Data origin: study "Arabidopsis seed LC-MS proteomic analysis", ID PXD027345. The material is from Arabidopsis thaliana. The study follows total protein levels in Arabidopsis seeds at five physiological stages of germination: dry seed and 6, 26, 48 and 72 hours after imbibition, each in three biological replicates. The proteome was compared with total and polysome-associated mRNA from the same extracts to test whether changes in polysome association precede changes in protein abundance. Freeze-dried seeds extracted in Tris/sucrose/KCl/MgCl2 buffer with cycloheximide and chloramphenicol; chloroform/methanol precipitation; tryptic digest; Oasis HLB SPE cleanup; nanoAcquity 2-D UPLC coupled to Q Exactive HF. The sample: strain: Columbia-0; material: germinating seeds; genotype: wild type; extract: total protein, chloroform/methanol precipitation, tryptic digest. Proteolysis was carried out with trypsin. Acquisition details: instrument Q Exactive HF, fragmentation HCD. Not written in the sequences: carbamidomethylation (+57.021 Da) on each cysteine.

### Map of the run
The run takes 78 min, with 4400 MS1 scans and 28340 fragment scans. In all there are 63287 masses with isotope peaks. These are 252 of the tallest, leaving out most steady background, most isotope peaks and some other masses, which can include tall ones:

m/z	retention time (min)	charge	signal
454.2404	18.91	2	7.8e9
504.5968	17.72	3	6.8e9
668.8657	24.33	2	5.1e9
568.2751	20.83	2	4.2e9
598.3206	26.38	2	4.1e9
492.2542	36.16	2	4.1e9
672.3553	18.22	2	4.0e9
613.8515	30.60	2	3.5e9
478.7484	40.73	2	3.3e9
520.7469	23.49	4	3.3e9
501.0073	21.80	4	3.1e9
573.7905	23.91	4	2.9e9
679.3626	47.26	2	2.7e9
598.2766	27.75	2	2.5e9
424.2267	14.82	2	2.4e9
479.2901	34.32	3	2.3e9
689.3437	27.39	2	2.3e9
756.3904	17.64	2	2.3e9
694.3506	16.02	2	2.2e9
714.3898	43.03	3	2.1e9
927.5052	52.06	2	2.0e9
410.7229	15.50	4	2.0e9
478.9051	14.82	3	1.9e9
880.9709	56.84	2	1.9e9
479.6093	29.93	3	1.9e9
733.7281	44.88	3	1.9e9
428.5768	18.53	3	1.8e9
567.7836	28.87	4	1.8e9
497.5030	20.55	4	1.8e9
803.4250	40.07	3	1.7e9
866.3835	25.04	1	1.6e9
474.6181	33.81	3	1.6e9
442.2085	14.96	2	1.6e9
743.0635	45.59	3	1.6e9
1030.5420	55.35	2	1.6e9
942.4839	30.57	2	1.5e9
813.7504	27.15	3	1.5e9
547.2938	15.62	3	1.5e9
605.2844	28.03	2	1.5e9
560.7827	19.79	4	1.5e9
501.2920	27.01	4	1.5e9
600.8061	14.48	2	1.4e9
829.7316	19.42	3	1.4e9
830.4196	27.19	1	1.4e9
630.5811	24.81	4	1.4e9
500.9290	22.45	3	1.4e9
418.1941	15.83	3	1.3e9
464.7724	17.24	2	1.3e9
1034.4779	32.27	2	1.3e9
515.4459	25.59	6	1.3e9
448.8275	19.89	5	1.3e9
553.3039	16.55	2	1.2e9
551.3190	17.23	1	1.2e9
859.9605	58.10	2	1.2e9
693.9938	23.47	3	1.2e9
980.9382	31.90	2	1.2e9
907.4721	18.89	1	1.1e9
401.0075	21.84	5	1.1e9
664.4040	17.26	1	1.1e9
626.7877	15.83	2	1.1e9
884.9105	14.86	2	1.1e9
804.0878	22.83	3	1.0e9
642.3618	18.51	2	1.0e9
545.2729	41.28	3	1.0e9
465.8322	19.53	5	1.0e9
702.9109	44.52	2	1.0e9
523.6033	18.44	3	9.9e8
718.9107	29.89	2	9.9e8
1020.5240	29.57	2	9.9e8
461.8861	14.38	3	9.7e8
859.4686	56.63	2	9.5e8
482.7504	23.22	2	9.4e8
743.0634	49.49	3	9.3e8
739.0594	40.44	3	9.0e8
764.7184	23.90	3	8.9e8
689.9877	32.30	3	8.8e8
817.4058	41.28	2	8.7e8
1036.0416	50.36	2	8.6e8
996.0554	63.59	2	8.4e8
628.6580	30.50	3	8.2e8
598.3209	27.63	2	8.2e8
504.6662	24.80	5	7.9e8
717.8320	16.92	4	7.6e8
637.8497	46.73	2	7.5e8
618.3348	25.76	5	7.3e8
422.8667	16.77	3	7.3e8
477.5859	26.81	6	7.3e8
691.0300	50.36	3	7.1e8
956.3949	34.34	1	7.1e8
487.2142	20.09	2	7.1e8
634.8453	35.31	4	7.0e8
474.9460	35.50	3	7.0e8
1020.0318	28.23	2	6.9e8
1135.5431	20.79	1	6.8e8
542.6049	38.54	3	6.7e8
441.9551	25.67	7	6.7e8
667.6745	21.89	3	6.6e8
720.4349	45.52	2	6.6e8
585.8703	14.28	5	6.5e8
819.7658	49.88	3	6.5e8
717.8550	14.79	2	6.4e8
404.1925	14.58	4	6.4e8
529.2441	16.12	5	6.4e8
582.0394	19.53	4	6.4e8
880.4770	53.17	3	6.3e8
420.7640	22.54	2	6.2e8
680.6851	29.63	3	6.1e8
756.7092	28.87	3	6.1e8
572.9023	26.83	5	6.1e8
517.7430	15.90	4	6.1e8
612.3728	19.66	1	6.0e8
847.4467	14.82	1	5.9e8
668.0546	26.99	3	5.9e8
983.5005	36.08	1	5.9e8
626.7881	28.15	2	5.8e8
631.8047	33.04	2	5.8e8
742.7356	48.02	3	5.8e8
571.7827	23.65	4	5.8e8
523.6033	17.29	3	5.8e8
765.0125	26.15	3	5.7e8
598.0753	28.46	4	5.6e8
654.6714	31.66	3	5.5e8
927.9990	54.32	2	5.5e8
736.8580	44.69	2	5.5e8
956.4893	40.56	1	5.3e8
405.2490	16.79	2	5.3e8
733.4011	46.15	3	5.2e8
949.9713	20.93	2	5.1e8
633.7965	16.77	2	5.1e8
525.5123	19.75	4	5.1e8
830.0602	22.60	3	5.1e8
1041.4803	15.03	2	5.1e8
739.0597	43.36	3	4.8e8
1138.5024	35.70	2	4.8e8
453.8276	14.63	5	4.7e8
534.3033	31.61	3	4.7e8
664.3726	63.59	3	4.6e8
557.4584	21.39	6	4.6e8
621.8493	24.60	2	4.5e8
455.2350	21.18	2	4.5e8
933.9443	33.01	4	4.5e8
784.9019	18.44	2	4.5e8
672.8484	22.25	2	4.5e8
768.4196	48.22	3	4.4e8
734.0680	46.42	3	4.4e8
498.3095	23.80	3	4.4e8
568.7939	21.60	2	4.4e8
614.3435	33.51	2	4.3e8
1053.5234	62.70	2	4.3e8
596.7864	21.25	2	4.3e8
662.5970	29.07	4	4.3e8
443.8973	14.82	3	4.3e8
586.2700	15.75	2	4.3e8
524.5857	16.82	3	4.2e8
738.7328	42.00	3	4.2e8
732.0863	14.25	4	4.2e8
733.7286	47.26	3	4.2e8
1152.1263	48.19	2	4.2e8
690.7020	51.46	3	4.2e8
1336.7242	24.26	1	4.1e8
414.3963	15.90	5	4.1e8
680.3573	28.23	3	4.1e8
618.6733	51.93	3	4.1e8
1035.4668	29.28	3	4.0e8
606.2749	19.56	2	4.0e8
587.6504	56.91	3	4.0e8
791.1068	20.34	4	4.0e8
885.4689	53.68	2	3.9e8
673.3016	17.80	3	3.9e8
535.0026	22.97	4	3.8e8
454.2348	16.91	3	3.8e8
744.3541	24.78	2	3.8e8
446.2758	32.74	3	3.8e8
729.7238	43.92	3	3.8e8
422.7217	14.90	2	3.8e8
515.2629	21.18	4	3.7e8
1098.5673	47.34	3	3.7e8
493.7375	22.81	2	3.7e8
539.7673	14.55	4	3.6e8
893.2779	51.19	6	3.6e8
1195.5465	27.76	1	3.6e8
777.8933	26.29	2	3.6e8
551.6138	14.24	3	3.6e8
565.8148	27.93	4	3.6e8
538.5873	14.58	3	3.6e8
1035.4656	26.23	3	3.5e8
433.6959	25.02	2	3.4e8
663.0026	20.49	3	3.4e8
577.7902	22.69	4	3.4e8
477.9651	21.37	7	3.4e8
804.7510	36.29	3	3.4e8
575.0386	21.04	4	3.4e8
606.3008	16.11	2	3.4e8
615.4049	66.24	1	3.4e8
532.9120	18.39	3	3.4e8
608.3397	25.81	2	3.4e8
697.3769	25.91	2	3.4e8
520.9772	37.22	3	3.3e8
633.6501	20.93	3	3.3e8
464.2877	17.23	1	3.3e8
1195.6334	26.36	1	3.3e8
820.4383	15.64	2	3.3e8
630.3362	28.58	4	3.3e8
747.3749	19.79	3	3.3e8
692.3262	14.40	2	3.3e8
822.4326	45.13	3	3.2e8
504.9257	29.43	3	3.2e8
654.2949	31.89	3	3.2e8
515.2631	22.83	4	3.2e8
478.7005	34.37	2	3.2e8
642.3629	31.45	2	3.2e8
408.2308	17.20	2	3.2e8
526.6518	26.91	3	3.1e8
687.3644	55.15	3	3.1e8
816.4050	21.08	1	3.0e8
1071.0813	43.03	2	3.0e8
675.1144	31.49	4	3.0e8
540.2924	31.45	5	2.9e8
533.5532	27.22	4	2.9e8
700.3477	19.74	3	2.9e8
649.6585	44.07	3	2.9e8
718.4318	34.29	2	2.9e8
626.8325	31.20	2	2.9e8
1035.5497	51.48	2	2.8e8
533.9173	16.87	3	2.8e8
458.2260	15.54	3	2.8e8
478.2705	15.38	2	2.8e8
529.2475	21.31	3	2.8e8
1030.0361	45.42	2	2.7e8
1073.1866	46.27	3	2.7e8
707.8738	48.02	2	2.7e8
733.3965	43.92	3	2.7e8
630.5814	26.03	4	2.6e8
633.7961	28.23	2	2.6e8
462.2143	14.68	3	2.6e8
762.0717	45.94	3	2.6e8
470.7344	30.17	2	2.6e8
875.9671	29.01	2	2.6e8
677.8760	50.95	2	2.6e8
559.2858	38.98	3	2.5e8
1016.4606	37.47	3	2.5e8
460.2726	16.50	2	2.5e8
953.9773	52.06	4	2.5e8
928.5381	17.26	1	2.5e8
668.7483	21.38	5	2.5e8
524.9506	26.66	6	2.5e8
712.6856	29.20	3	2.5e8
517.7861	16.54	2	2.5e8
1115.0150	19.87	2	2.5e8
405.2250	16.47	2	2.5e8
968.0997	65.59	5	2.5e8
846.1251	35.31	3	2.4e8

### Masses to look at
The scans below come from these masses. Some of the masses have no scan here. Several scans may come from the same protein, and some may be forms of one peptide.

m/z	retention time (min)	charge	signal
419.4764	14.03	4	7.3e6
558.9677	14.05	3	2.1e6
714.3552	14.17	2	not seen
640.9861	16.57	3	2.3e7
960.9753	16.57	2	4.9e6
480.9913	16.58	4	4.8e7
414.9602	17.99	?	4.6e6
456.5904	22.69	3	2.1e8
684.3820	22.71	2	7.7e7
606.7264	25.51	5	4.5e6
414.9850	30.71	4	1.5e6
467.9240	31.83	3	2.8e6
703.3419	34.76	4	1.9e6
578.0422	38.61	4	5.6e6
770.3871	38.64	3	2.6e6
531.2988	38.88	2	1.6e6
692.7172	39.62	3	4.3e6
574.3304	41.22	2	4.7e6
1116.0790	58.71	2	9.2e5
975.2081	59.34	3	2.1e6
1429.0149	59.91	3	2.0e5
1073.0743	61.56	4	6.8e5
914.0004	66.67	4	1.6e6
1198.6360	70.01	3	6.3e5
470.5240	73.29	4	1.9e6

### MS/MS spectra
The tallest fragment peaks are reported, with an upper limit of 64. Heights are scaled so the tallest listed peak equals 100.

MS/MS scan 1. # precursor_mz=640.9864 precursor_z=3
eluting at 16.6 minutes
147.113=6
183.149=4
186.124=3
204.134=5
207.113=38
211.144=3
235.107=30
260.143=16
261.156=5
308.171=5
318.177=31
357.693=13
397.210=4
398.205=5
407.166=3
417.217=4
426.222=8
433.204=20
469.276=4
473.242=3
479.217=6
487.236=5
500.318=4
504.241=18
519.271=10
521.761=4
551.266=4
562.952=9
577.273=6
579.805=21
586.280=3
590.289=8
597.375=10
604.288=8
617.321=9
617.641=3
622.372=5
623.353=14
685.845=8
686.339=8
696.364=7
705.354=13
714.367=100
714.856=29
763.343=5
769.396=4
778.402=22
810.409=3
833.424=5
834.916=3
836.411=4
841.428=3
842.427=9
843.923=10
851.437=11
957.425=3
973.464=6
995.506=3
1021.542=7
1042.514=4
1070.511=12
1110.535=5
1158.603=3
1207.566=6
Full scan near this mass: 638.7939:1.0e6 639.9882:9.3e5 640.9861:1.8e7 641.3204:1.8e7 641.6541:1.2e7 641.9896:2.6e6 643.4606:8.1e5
Likeliest peptide: AYMKGPDHGIHPLAN[+0.9840]GGGK - 0.99
Peak assignments:
a2 207.113
y4 318.177
b2 235.107
y16^2 778.402
y12^2 579.805
y5 433.204
y6 504.241
int. MK 260.143
y15-H2O^2 705.354
y8^2 357.693
b10 1070.511
y9 851.437
y17^2 843.923
y16^3 519.271
y7 617.321
y17^3 562.952
b11^2 604.288
y14^2 685.845
y9^2 426.222
y11 1021.542
b11 1207.566
y1 147.113
b9^2 479.217
int. HGI 308.171
y2 204.134
y3 261.156
int. KGPD 398.205
b7 763.343
a10 1042.514
int. PLAN[+0.9840] 397.210
int. PL-CO 183.149
b5 551.266
y16-H2O^2 769.396
y17-H2O^2 834.916
b9 957.425
int. PL 211.144
y12 1158.603
int. GPDH 407.166
y2-H2O 186.124

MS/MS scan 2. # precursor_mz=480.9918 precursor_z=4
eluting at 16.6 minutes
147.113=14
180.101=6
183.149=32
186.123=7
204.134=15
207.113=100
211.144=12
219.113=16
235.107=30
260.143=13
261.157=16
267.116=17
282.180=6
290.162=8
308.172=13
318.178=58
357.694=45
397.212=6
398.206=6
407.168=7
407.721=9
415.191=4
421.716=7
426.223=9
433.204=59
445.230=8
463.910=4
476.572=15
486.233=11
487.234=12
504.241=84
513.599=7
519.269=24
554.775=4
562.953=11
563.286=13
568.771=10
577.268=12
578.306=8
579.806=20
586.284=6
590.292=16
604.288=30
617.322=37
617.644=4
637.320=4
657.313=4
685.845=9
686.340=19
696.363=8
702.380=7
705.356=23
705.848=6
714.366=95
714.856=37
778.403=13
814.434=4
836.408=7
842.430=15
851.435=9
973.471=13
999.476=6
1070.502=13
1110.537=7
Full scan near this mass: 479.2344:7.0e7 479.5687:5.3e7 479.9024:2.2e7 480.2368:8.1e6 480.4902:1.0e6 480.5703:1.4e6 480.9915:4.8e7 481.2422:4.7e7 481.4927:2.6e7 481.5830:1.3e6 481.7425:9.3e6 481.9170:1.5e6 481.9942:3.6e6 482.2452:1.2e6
Same neutral mass as scan 1, in a different charge state and at about the same time. Recurring here: scan 1's y8^2, y9, y9^2, y12^2, y14^2, y16^2, y16^3 and y17^3.
Likeliest peptide: AYMKGPDHGIHPLAN[+0.9840]GGGK - 0.99
Peak assignments:
a2 207.113
y6 504.241
y5 433.204
y4 318.178
y8^2 357.694
y7 617.322
int. PL-CO 183.149
b2 235.107
b11^2 604.288
y16^3 519.269
y15-H2O^2 705.356
y12^2 579.806
y3 261.157
y15^3 476.572
y2 204.134
y1 147.113
int. MK 260.143
b10 1070.502
int. HGI 308.172
y16^2 778.403
y17^3+i 563.286
int. PL 211.144
y17^3 562.953
y9^2 426.223
y9 851.435
y14^2 685.845
int. HGIH 445.230
y2-H2O 186.123
int. GPDH 407.168
int. KGPD 398.206
y15-NH3^2 705.848
int. PLA 282.180
y13^2 637.320
int. PDHGIH 657.313

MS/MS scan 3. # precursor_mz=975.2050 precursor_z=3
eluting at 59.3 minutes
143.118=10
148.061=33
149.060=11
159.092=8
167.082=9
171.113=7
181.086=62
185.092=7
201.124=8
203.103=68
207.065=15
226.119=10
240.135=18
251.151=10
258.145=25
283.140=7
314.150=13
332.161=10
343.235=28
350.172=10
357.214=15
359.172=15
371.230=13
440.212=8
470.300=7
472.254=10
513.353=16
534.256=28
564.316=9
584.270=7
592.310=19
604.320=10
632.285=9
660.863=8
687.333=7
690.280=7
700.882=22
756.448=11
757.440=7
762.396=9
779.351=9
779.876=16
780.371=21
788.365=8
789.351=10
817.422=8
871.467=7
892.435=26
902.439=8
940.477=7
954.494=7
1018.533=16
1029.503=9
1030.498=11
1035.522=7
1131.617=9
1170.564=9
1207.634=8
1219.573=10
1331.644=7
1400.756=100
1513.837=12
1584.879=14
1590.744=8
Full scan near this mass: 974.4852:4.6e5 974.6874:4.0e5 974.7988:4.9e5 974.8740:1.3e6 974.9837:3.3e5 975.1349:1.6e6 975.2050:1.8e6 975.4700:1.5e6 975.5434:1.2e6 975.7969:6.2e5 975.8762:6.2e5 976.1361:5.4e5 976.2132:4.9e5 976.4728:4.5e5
Likeliest peptide: LSGIVDSPNAVATLAIPTAIFDQDIRPK picked at isotope +1 - 0.45 or ISGIVDSPNAVATLAIPTAIFDQDIRPK picked at isotope +1 - 0.45
Peak assignments, taking the likeliest candidate:
y12 1400.756
a4 343.235
b3 258.145
y12^2 700.882
b3-H2O 240.135
y8 1018.533
y4 513.353
int. SGIV 357.214
y14 1584.879
b4 371.230
y13 1513.837
y9 1131.617
b13-H2O 1207.634
b2 201.124
y7 871.467
b5 470.300
int. PNA 283.140
b10 954.494

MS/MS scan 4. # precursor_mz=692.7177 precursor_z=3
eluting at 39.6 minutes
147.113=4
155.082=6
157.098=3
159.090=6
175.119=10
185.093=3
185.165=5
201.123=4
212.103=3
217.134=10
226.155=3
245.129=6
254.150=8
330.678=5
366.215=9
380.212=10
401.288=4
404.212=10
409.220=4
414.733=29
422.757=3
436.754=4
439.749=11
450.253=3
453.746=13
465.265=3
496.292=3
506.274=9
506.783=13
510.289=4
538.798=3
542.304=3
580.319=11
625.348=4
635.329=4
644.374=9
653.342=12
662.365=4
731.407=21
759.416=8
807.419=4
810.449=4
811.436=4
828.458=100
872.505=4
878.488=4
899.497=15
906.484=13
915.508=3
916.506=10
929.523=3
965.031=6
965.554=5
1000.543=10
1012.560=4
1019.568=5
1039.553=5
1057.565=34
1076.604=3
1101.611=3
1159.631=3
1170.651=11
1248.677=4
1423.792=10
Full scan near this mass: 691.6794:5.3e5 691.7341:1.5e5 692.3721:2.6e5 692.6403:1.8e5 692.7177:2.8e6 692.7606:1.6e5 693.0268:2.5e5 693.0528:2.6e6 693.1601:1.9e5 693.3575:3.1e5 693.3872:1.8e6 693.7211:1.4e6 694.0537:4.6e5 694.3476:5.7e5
Likeliest peptide: FPGLTHPGVIGTAPSNELLR - 0.99
Peak assignments:
y7 828.458
y10 1057.565
y7^2 414.733
y6 731.407
y8 899.497
b9^2 453.746
b9 906.484
b6 653.342
b12-H2O^2 580.319
y11 1170.651
y14 1423.792
a2 217.134
b8^2 404.212
y18^2 916.506
y9 1000.543
y1 175.119
int. PGLTH 506.274
y5 644.374
int. PGV 254.150
int. PG 155.082
y19^2 965.031
b2 245.129
y10-H2O 1039.553
b10 1019.568
b13 1248.677
y7-NH3 811.436
a9 878.488
b6-H2O 635.329
b8 807.419
a6 625.348
y3 401.288
int. GLTH 409.220
y7-H2O 810.449
b10^2 510.289
y8^2 450.253
b12-H2O 1159.631
b11^2 538.798
int. PS 185.093
int. GV 157.098

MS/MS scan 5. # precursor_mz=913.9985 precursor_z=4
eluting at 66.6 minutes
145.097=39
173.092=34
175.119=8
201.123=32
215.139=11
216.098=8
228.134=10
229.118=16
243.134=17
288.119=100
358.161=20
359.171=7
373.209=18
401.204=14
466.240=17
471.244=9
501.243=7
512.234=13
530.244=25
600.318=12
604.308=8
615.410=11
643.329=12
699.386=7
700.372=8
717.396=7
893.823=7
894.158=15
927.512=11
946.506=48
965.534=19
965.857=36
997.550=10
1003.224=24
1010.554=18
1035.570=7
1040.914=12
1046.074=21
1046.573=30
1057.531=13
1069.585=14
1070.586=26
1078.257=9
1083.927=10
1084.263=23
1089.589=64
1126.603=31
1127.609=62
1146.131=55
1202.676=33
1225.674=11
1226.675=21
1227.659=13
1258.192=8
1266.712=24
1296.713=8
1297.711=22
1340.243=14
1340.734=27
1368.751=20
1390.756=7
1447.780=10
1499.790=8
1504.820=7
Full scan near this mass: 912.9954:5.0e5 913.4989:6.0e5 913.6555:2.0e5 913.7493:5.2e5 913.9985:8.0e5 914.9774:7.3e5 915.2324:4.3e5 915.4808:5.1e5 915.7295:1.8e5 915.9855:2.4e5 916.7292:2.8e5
Likeliest peptide: TADIEILNTFQLLSAKPVVYLINLNERDYQR picked at isotope +3 - 0.85 or TADIEILN[+0.9840]TFQLLSAKPVVYLINLNERDYQR picked at isotope +2 - 0.10
Peak assignments, taking the likeliest candidate:
b3 288.119
y18^2 1089.589
y19^2 1146.131
y15^2 946.506
a2 145.097
b2 173.092
y20^2 1202.676
int. LS 201.123
y17^2+i 1046.573
y22^2+i 1340.734
b5 530.244
y25^3 1003.224
y21^2 1266.712
y27^3+i 1084.263
y17^2 1046.074
int. DIE 358.161
a4 373.209
y16^2 1010.554
int. IE 243.134
y3 466.240
int. DI 229.118
y22^3+i 894.158
y22^2 1340.243
b4 401.204
b5-H2O 512.234
b6 643.329
y26^3 1040.914
int. IE-CO 215.139
y23^3 927.512
int. LN 228.134
y27^3 1083.927
y24^2 1447.780
int. DIEI 471.244
int. NT 216.098
y1 175.119
y21-NH3^2 1258.192
y23^2 1390.756
y22^3 893.823

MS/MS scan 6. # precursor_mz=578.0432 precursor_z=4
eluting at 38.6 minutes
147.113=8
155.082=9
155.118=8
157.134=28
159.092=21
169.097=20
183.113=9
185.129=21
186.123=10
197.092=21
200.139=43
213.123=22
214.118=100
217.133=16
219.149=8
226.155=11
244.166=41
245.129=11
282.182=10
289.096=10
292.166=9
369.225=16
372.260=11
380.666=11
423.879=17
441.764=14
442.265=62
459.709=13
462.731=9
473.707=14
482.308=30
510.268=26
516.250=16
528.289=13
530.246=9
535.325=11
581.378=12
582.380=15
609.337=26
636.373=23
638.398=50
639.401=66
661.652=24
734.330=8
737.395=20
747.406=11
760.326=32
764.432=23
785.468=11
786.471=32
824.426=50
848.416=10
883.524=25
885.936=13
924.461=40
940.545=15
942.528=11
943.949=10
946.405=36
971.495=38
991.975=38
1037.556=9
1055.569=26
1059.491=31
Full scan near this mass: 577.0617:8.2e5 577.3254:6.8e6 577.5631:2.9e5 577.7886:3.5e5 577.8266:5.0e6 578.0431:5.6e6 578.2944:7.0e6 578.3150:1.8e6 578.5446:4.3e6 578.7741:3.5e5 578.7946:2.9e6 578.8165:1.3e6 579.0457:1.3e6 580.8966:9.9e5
Likeliest peptide: VNIPDERFDWLCQTYKPK - 0.99
Peak assignments:
b2 214.118
b7 824.426
y2 244.166
y7 924.461
y15^2 991.975
b8 971.495
int. PDERFD 760.326
y8-H2O^2 510.268
y15^3 661.652
y6 764.432
y5 636.373
Imm-W 159.092
b2-NH3 197.092
y13^2 885.936
y6-NH3 747.406
y4 535.325
y2-H2O 226.155
y3 372.260
a2 186.123
y7^2 462.731
y1 147.113

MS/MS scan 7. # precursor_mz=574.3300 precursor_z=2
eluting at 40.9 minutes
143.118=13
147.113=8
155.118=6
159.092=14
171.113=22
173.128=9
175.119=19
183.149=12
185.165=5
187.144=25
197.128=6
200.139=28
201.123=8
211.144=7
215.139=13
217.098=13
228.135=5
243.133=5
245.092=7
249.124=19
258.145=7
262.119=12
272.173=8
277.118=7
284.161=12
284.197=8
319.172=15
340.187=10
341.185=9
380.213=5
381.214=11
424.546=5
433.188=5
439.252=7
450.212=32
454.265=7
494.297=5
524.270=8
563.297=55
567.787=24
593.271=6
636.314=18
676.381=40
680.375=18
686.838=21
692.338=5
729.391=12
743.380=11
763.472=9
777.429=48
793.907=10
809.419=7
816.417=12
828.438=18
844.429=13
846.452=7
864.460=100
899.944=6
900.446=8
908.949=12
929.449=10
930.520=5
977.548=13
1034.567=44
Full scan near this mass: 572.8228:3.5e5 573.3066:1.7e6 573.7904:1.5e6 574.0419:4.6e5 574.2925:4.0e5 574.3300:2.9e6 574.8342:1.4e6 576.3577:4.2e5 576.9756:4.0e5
Likeliest peptide: LGLSTLIMGSR - 0.99
Peak assignments:
y8 864.460
y5 563.297
y7 777.429
y10 1034.567
y6 676.381
y4 450.212
int. TL-CO 187.144
b2 171.113
y1 175.119
y3 319.172
y9 977.548
int. TL 215.139
a2 143.118
int. LS-CO 173.128
b3 284.197
int. LS 201.123
int. GLS 258.145
b5-H2O 454.265
y8-H2O 846.452
int. TL-H2O 197.128
y4-NH3 433.188
y7-H2O^2 380.213

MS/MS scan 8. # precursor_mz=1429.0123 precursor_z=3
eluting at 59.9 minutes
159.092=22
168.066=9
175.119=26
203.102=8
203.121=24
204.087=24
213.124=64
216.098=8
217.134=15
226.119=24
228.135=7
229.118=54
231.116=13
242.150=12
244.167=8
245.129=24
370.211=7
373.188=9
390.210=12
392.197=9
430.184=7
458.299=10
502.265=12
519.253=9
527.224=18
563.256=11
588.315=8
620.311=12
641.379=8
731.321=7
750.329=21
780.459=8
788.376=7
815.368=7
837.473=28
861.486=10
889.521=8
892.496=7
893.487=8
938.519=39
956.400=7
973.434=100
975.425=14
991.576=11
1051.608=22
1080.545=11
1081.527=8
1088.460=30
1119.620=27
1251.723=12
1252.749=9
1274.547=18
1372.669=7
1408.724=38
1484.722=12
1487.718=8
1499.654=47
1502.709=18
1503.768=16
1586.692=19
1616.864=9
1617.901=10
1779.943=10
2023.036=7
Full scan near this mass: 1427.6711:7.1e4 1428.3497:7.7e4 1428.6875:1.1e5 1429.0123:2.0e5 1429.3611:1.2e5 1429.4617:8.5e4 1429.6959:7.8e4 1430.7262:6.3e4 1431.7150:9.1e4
Likeliest peptide: SGDAVVLLHVQPTSVLYGADWGAMDLSPQWDPNNEESQR picked at isotope +3 - 0.90
Peak assignments:
y8 973.434
y12 1499.654
y9 1088.460
b11 1119.620
y1 175.119
Imm-W 159.092
y12^2 750.329
y13 1586.692
int. PQWD 527.224
y10 1274.547
y3 390.210
b17 1779.943
y4 519.253
y3-NH3 373.188
b9 892.496
b20 2023.036
y7-NH3^2 430.184
y8-NH3 956.400

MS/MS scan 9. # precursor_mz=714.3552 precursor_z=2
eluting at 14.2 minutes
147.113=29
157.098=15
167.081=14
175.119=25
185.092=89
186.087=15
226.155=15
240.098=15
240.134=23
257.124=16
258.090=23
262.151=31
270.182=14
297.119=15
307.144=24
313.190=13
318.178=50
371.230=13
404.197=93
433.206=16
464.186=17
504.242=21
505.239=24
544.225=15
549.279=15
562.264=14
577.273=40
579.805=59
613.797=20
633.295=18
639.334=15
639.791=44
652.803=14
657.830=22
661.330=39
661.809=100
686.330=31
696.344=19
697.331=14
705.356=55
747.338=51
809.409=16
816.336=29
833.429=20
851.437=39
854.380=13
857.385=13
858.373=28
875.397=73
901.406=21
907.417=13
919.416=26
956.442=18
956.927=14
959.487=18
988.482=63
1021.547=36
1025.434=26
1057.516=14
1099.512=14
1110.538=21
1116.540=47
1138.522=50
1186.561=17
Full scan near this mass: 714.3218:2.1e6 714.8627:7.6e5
Relative to scan 1, the neutral mass is about 493.24 Da lighter. Shared peaks include that scan's y1, y4, y5, y6, y9, y11 and y12^2. Moved by the same mass: scan 1's b9 to 464.186 (b5 here), b10 to 577.273 (b6 here).
Likeliest peptide: GPDHGIHPLAN[+0.9840]GGGK - 0.99
Peak assignments:
y12^2 579.805
parent-H2O^2 705.356
y4 318.178
b6 577.273
y9 851.437
y11 1021.547
y1 147.113
b11 1110.538
y6 504.242
b5 464.186
y5 433.206
a6 549.279

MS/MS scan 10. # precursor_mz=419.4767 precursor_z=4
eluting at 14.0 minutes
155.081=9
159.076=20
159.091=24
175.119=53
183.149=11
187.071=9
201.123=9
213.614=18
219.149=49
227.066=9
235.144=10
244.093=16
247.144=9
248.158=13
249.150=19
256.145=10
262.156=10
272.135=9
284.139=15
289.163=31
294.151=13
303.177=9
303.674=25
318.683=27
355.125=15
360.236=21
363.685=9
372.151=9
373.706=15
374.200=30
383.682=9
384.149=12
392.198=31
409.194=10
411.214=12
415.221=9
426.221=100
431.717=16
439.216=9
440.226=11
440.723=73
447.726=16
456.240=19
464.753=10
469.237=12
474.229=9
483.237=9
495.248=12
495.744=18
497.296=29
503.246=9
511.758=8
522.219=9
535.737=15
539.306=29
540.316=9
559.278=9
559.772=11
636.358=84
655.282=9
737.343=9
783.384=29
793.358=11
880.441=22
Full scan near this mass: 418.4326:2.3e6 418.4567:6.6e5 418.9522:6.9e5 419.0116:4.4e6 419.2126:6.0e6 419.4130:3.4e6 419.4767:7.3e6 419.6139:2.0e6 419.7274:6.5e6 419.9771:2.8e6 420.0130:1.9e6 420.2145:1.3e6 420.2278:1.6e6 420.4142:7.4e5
Likeliest peptide: KKPWQQDQPLHNR - 0.99
Peak assignments:
y3 426.221
y5 636.358
y1 175.119
y2 289.163
y6-NH3^2 374.200
y4 539.306
y5^2 318.683
Imm-W 159.091
b7^2 456.240
y8-NH3^2 495.744
y3^2 213.614
int. QD 244.093
b7-NH3^2 447.726
int. PW 284.139
y8-H2O^2 495.248
y9-NH3^2 559.772
y7^2 440.226
b4-NH3^2 262.156
y3-NH3 409.194
int. PW-CO 256.145
int. QQD 372.151
parent-NH3^4 415.221
y9-H2O^2 559.278
y2-NH3 272.135
int. PWQQD 655.282
b8-NH3^2 511.758

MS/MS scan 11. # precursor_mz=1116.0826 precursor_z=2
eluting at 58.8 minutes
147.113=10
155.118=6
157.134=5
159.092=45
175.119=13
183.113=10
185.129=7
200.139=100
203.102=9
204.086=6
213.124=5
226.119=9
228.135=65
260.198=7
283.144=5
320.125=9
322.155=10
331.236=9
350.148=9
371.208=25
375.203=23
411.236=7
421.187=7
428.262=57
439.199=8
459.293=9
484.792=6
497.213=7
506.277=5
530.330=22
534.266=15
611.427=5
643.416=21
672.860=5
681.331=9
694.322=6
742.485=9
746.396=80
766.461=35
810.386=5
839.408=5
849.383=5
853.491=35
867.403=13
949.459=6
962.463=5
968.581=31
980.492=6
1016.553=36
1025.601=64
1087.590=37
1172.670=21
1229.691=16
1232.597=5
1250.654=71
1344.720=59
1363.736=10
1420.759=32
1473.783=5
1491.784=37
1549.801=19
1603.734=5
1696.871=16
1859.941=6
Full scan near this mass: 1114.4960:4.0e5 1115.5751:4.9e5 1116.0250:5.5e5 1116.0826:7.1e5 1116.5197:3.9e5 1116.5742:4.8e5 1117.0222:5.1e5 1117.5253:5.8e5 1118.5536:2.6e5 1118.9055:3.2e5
Likeliest peptide: AIWYFEGIYAYSPQIPGVR picked at isotope +1 - 0.99
Peak assignments:
y11 1250.654
y4 428.262
Imm-W 159.092
y10 1087.590
y9 1016.553
y8 853.491
y7 766.461
y13 1420.759
b3 371.208
y14 1549.801
y15 1696.871
b4 534.266
y1 175.119
b7 867.403
y12 1363.736
int. WY-CO 322.155
int. WY 350.148
int. PQ 226.119
y4-NH3 411.236
b2 185.129
b8 980.492
y16 1859.941
b6 810.386
a2 157.134
a7 839.408
a4 506.277

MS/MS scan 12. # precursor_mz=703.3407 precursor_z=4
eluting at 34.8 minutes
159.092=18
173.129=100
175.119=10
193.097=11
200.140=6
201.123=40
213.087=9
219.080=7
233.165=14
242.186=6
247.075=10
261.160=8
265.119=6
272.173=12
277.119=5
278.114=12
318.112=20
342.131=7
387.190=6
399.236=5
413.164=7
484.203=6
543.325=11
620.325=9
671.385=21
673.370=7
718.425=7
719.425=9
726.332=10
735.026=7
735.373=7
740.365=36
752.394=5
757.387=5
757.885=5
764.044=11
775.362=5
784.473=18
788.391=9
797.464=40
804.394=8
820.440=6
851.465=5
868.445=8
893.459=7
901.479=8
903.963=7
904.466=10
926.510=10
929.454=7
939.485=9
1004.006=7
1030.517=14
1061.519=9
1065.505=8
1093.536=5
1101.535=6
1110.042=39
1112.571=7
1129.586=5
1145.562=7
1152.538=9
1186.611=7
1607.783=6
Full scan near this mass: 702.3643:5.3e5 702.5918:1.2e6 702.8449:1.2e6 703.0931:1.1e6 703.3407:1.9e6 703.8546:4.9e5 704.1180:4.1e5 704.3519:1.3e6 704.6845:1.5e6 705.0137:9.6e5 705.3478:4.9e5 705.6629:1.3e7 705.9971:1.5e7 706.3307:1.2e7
Likeliest peptide: SLADMAPDEAAKYCEENKLQSALPR picked at isotope +3 - 0.99
Peak assignments:
a2 173.129
b2 201.123
y19^2 1110.042
y19^3 740.365
y6 671.385
int. ADM 318.112
y7 784.473
y2 272.173
y5 543.325
y20^3 764.044
y15^2+i 904.466
y1 175.119
int. DM 247.075
int. PD 213.087
y16^2 939.485
y18^2 1061.519
y13^2 804.394
y14^2 868.445
int. PDE 342.131
int. APDE 413.164
int. DM-CO 219.080
y15^2 903.963
y17^2 1004.006
y20^2 1145.562
b4 387.190
int. PDEAA 484.203
int. KL 242.186
int. AK 200.140
y13 1607.783
y19-NH3^2 1101.535

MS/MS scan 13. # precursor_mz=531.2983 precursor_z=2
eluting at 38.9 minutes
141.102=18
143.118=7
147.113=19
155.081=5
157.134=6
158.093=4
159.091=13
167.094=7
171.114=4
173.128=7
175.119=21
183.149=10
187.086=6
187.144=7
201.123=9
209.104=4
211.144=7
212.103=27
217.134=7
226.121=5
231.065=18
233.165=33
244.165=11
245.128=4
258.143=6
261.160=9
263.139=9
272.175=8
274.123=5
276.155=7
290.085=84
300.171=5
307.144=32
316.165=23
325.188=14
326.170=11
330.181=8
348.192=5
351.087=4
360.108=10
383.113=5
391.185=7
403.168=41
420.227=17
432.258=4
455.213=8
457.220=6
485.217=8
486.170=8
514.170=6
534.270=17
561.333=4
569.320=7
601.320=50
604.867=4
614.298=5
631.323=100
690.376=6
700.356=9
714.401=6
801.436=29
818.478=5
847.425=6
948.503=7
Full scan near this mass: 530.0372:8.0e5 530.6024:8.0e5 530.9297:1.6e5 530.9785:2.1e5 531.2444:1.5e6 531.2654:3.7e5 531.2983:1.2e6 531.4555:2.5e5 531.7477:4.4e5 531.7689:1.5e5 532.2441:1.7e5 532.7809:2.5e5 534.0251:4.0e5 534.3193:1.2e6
Likeliest peptide: LFSLPLDEK - 0.99
Peak assignments:
y5 601.320
a2 233.165
y7 801.436
y1 147.113
int. PLD 326.170
b2 261.160
b3-H2O 330.181
int. PLDE 455.213
y2 276.155
y8 948.503
y3 391.185
y2-H2O 258.143
y6 714.401
b3 348.192

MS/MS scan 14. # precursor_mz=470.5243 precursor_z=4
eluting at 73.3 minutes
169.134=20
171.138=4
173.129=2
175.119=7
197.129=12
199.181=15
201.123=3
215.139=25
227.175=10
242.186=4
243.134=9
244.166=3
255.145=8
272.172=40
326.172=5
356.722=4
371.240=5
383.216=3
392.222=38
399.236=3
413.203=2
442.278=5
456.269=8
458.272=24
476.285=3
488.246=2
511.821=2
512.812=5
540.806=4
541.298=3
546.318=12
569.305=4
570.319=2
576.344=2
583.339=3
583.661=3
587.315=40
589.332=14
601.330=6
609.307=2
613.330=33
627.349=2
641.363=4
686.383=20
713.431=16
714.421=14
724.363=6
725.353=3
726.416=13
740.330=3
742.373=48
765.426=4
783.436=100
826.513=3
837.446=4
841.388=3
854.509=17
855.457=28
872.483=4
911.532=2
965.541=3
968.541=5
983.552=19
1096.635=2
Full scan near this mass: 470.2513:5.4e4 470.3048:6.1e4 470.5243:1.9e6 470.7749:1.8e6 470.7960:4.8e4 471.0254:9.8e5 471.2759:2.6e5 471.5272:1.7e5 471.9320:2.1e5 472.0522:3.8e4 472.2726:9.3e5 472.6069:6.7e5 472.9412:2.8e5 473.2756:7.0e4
Likeliest peptide: LELREVDIKPVESVPR - 0.99
Peak assignments:
y7 783.436
y2 272.172
y5 587.315
y7^2 392.222
b7 855.457
a2 215.139
y4 458.272
int. PV-CO 169.134
y6 686.383
y15^3 589.332
y14^3 546.318
int. PV 197.129
b2 243.134
y2-NH3 255.145
y8^2 456.269
y1 175.119
y9^2 512.812
int. PVE 326.172
y3 371.240
b8 968.541
int. IK 242.186
y5-H2O 569.305
b7-H2O 837.446
b5 641.363
y7-H2O 765.426
int. ELR 399.236
y7-H2O^2 383.216
int. PVES 413.203
y8 911.532
y10^2 570.319
b9 1096.635

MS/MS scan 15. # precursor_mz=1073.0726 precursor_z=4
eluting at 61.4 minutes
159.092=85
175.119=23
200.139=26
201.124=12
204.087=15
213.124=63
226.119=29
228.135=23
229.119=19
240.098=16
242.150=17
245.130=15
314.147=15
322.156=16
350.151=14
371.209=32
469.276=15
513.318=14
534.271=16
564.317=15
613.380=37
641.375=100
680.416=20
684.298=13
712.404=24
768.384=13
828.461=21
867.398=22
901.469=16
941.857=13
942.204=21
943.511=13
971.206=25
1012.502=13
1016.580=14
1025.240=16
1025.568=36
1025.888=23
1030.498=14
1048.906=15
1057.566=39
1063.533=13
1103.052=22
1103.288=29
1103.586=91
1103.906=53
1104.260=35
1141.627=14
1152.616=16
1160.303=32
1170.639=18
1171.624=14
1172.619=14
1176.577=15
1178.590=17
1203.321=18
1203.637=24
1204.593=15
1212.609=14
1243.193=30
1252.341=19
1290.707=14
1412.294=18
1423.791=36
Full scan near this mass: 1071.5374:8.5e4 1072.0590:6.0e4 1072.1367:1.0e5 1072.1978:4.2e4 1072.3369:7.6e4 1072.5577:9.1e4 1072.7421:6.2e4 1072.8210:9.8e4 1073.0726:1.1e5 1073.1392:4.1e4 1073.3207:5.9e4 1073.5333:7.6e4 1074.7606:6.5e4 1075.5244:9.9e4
Likeliest peptide: AIWYFEGIYAYSPQIPGVRFPGLTHPGVIGTAPSNELLR picked at isotope +2 - 0.90
Peak assignments:
Imm-W 159.092
y10 1057.566
y29^3+i 1025.568
y14 1423.791
b3 371.209
y24^2 1243.193
y14^2 712.404
y1 175.119
b7 867.398
y7 828.461
y27^2 1412.294
y11 1170.639
y29^3 1025.240
b4 534.271
y30^3 1048.906
y27^3 941.857

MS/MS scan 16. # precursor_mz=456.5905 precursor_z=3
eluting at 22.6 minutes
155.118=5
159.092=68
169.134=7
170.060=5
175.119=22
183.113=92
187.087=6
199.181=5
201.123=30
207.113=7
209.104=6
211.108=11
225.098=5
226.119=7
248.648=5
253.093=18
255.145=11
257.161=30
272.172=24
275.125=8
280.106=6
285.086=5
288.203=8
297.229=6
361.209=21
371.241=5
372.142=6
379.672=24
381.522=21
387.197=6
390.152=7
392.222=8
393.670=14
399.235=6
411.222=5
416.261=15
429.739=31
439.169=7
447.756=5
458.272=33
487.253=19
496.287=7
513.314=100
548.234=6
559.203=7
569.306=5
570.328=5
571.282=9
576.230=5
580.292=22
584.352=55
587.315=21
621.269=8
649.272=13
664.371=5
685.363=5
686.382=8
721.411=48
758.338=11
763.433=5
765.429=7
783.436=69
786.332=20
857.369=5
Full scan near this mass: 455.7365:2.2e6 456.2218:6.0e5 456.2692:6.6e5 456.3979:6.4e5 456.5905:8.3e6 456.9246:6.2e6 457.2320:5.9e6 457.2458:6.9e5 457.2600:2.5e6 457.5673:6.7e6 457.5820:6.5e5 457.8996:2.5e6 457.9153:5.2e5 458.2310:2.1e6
Relative to scan 14, the neutral mass is about 511.32 Da lighter. Shared peaks include that scan's y2, y3, y4, y5, y6, y7, y7^2 and y10^2.
Likeliest peptide: EVDIKPVESVPR - 0.99
Peak assignments:
y7 783.436
y4 458.272
a2 201.123
y2 272.172
y1 175.119
y5 587.315
b2-H2O 211.108
y2-NH3 255.145
y7^2 392.222
y6 686.382
y7-H2O 765.429
y10^2 570.328
y8-NH3^2 447.756
b6-H2O 664.371
b7-H2O 763.433
y5-H2O 569.306
y3 371.241

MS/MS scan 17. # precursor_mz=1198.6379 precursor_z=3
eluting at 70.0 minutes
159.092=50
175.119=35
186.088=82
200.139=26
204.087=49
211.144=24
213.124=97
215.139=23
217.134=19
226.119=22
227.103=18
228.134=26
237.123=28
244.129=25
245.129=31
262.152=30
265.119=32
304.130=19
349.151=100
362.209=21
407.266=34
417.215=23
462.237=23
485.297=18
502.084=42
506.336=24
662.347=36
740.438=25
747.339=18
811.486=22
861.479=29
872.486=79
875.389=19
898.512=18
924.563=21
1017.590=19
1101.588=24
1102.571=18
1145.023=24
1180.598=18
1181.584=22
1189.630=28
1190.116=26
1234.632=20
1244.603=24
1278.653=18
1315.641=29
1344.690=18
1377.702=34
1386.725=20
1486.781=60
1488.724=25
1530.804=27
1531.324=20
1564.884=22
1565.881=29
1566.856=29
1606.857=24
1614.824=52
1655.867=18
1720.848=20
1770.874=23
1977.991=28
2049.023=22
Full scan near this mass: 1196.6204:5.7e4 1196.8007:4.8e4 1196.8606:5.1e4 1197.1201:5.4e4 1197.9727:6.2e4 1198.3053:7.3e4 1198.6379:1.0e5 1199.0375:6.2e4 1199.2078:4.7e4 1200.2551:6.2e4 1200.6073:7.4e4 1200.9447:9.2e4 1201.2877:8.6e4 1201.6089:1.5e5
Likeliest peptide: ANYLASPPLVVAYALAGTVDIDFETQPIGTGKDGK picked at isotope +2 - 0.90
Peak assignments:
b3 349.151
b2 186.088
y9 872.486
y29^2 1486.781
y7 662.347
int. PPLV 407.266
y13 1377.702
y19 1977.991
y5-NH3^2 244.129
int. PPLVV 506.336
y11 1101.588
b4 462.237
y20 2049.023
y16 1720.848

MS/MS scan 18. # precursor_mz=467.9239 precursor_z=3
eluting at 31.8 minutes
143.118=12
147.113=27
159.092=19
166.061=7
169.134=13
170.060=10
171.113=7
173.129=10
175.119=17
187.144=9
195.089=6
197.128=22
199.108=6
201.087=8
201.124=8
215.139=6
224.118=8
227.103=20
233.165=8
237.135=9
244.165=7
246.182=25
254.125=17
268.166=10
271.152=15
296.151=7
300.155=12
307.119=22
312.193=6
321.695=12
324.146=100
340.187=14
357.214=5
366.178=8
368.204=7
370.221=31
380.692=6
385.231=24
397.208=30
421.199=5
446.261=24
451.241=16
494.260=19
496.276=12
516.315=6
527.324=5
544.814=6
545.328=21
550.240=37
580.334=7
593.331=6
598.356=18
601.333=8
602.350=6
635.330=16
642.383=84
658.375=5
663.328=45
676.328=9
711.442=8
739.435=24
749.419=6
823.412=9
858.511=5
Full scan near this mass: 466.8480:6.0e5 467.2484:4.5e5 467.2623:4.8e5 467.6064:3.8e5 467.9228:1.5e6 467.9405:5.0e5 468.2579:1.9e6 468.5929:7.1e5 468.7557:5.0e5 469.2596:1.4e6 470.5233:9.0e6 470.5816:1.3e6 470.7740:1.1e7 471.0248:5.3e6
Likeliest peptide: WHPEIPPVAEVK - 0.99
Peak assignments:
b2 324.146
y6 642.383
b5 663.328
b4 550.240
y7^2 370.221
int. PVAE 397.208
y1 147.113
y2 246.182
y4 446.261
y7 739.435
int. PV 197.128
y5 545.328
int. PE 227.103
int. PPVAE 494.260
Imm-W 159.092
a5 635.330
int. PEI 340.187
int. PV-CO 169.134
int. VA-CO 143.118
int. VAE 300.155
int. PVAEV 496.276
y6^2 321.695
int. PVA 268.166
int. AE 201.087
int. VA 171.113
a2 296.151
b6^2 380.692
int. PE-CO 199.108
int. PPVAEV 593.331
y3-H2O 357.214
y5-H2O 527.324
b3 421.199

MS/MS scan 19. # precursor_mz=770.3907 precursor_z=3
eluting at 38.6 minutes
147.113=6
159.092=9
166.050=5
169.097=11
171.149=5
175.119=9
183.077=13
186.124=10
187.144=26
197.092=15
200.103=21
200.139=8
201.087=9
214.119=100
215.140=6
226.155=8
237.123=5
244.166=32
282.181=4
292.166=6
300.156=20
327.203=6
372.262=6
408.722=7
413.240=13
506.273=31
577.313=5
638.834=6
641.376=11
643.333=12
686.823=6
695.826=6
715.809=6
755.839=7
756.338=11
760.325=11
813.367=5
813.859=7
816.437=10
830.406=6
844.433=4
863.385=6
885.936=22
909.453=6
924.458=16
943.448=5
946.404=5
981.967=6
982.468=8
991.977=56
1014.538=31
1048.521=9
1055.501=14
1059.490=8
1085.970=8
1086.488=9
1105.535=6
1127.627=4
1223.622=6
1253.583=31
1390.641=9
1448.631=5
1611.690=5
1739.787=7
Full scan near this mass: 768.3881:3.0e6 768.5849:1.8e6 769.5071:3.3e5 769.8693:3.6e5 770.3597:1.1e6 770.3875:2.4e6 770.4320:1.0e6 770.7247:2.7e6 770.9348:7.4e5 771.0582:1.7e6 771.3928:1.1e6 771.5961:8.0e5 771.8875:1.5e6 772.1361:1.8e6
The same neutral mass as scan 6, in a different charge state and at about the same time. Recurring here: scan 6's b2, y1, y2, y3, y7, y13^2 and y15^2.
Likeliest peptide: VNIPDERFDWLCQTYKPK - 0.99
Peak assignments:
b2 214.119
y15^2 991.977
y2 244.166
y13^2 885.936
y7 924.458
b2-NH3 197.092
int. PDERFD 760.325
a2 186.124
y16^2 1048.521
Imm-W 159.092
y2-H2O 226.155
y1 147.113
y3 372.262
b3 327.203
y17^2 1105.535
y9 1223.622
y14^2 943.448

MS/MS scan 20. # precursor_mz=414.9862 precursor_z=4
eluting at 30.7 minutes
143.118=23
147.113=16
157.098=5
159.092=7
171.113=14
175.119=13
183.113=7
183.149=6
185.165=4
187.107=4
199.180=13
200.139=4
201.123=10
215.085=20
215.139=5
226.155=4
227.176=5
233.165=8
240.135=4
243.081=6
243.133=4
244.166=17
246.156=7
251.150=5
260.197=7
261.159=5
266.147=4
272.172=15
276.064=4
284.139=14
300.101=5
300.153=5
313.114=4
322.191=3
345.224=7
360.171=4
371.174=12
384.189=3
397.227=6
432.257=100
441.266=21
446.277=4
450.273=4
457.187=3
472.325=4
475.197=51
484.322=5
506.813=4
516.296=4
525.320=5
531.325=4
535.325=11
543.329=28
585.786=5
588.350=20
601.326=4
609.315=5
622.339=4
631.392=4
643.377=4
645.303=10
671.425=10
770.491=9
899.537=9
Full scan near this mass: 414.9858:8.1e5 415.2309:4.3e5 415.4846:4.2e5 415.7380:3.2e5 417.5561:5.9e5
Likeliest peptide: KACDLGLEVKPWIK - 0.99
Peak assignments:
b4 475.197
y4 543.329
y7-H2O^2 441.266
y1 147.113
y4^2 272.172
y9^2 535.325
y5 671.425
b6 645.303
y6 770.491
y7 899.537
Imm-W 159.092
b2-NH3 183.113
y2 260.197
int. PWI 397.227
int. GLE 300.153
y4-H2O 525.320
y8^2 506.813
y7^2 450.273
b2 200.139
b3 360.171
y3 446.277
b4-H2O 457.187

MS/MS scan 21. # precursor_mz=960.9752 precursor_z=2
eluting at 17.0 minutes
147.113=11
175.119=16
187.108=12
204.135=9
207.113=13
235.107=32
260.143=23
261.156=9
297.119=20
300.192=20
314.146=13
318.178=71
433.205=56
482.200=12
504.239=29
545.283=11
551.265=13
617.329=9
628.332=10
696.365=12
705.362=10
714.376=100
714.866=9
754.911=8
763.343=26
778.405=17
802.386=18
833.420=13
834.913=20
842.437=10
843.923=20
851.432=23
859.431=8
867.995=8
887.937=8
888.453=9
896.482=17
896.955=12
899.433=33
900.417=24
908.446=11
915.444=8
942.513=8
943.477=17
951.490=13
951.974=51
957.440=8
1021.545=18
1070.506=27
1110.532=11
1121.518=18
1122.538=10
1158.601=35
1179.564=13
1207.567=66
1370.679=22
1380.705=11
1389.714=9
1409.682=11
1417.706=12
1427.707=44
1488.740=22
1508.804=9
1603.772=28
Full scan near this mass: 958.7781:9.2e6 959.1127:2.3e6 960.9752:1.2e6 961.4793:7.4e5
The same neutral mass as scan 1, at another charge and at about the same time. Shared peaks include that scan's y5, y6, y7, y9, y11, y12, y16^2 and y17^2.
Likeliest peptide: AYMKGPDHGIHPLAN[+0.9840]GGGK - 0.99
Peak assignments:
y8 714.376
y4 318.178
b11 1207.567
y5 433.205
parent-H2O^2 951.974
y15 1427.707
y12 1158.601
b2 235.107
y6 504.239
b15 1603.772
b10 1070.506
b7 763.343
y9 851.432
int. MK 260.143
y14 1370.679
b14 1488.740
y17-H2O^2 834.913
y17^2 843.923
y11 1021.545
b15^2 802.386
y16^2 778.405
a2 207.113
b5 551.265
y2-NH3 187.108
b13 1417.706
y1 147.113
y15-H2O 1409.682
y2 204.135
y7 617.329
y3 261.156
a13 1389.714

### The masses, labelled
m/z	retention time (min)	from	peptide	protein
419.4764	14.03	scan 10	KKPWQQDQPLHNR	hypothetical protein (A0A7G2FAQ8)
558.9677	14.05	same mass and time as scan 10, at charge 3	KKPWQQDQPLHNR	hypothetical protein (A0A7G2FAQ8)
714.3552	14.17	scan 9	GPDHGIHPLAN[+0.9840]GGGK	OBAP1A
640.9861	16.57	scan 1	AYMKGPDHGIHPLAN[+0.9840]GGGK	OBAP1A
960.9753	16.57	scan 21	AYMKGPDHGIHPLAN[+0.9840]GGGK	OBAP1A
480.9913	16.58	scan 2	AYMKGPDHGIHPLAN[+0.9840]GGGK	OBAP1A
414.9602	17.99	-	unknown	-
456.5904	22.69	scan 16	EVDIKPVESVPR	OBAP1A
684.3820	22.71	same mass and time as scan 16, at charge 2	EVDIKPVESVPR	OBAP1A
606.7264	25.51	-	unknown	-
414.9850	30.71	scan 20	KACDLGLEVKPWIK	ACO1
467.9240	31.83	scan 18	WHPEIPPVAEVK	hypothetical protein (A0A7G2FAQ8)
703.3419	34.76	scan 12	SLADMAPDEAAKYCEENKLQSALPR picked at isotope +3	YchF1
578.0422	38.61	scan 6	VNIPDERFDWLCQTYKPK	YchF1
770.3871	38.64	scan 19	VNIPDERFDWLCQTYKPK	YchF1
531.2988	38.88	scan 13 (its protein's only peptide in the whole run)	LFSLPLDEK	hypothetical protein (A0A7G2EYU8) (rests on one peptide)
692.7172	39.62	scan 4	FPGLTHPGVIGTAPSNELLR	hypothetical protein (A0A7G2FAQ8)
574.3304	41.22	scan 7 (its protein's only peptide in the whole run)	LGLSTLIMGSR	hypothetical protein (A0A7G2DQ29) (rests on one peptide)
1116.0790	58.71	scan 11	AIWYFEGIYAYSPQIPGVR picked at isotope +1	hypothetical protein (A0A7G2FAQ8)
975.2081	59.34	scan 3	LSGIVDSPNAVATLAIPTAIFDQDIRPK picked at isotope +1 (I or L uncertain)	hypothetical protein (A0A7G2FAQ8)
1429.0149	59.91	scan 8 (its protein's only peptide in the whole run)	SGDAVVLLHVQPTSVLYGADWGAMDLSPQWDPNNEESQR picked at isotope +3	hypothetical protein (A0A7G2DQ29) (rests on one peptide)
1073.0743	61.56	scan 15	AIWYFEGIYAYSPQIPGVRFPGLTHPGVIGTAPSNELLR picked at isotope +2	hypothetical protein (A0A7G2FAQ8)
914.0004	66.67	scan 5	TADIEILNTFQLLSAKPVVYLINLNERDYQR picked at isotope +3	YchF1
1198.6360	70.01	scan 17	ANYLASPPLVVAYALAGTVDIDFETQPIGTGKDGK picked at isotope +2	ACO1
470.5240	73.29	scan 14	LELREVDIKPVESVPR	OBAP1A

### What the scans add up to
- Scans 1, 2, 9, 14, 16 and 21: 4 peptides of Oil body-associated protein 1A (OBAP1A, Q9ZVY7). These scans cover residues 201-219 and 223-238 of its 241 residues.
- Scans 3, 4, 10, 11, 15 and 18: 6 peptides of hypothetical protein (AT9943_LOCUS17769, A0A7G2FAQ8). These scans cover residues 16-40, 137-175 and 390-417 of its 892 residues.
- Scans 5, 6, 12 and 19: 3 peptides of Obg-like ATPase 1 (YchF1, Q9SA73). These scans cover residues 66-83, 208-238 and 269-293 of its 394 residues.
- Scans 7 and 8: 2 peptides of hypothetical protein (AT9943_LOCUS960, A0A7G2DQ29). These scans cover residues 380-418 and 467-477 of its 558 residues.
- Scans 17 and 20: 2 peptides of Aconitate hydratase 1 (ACO1, Q42560). These scans cover residues 459-472 and 552-586 of its 898 residues.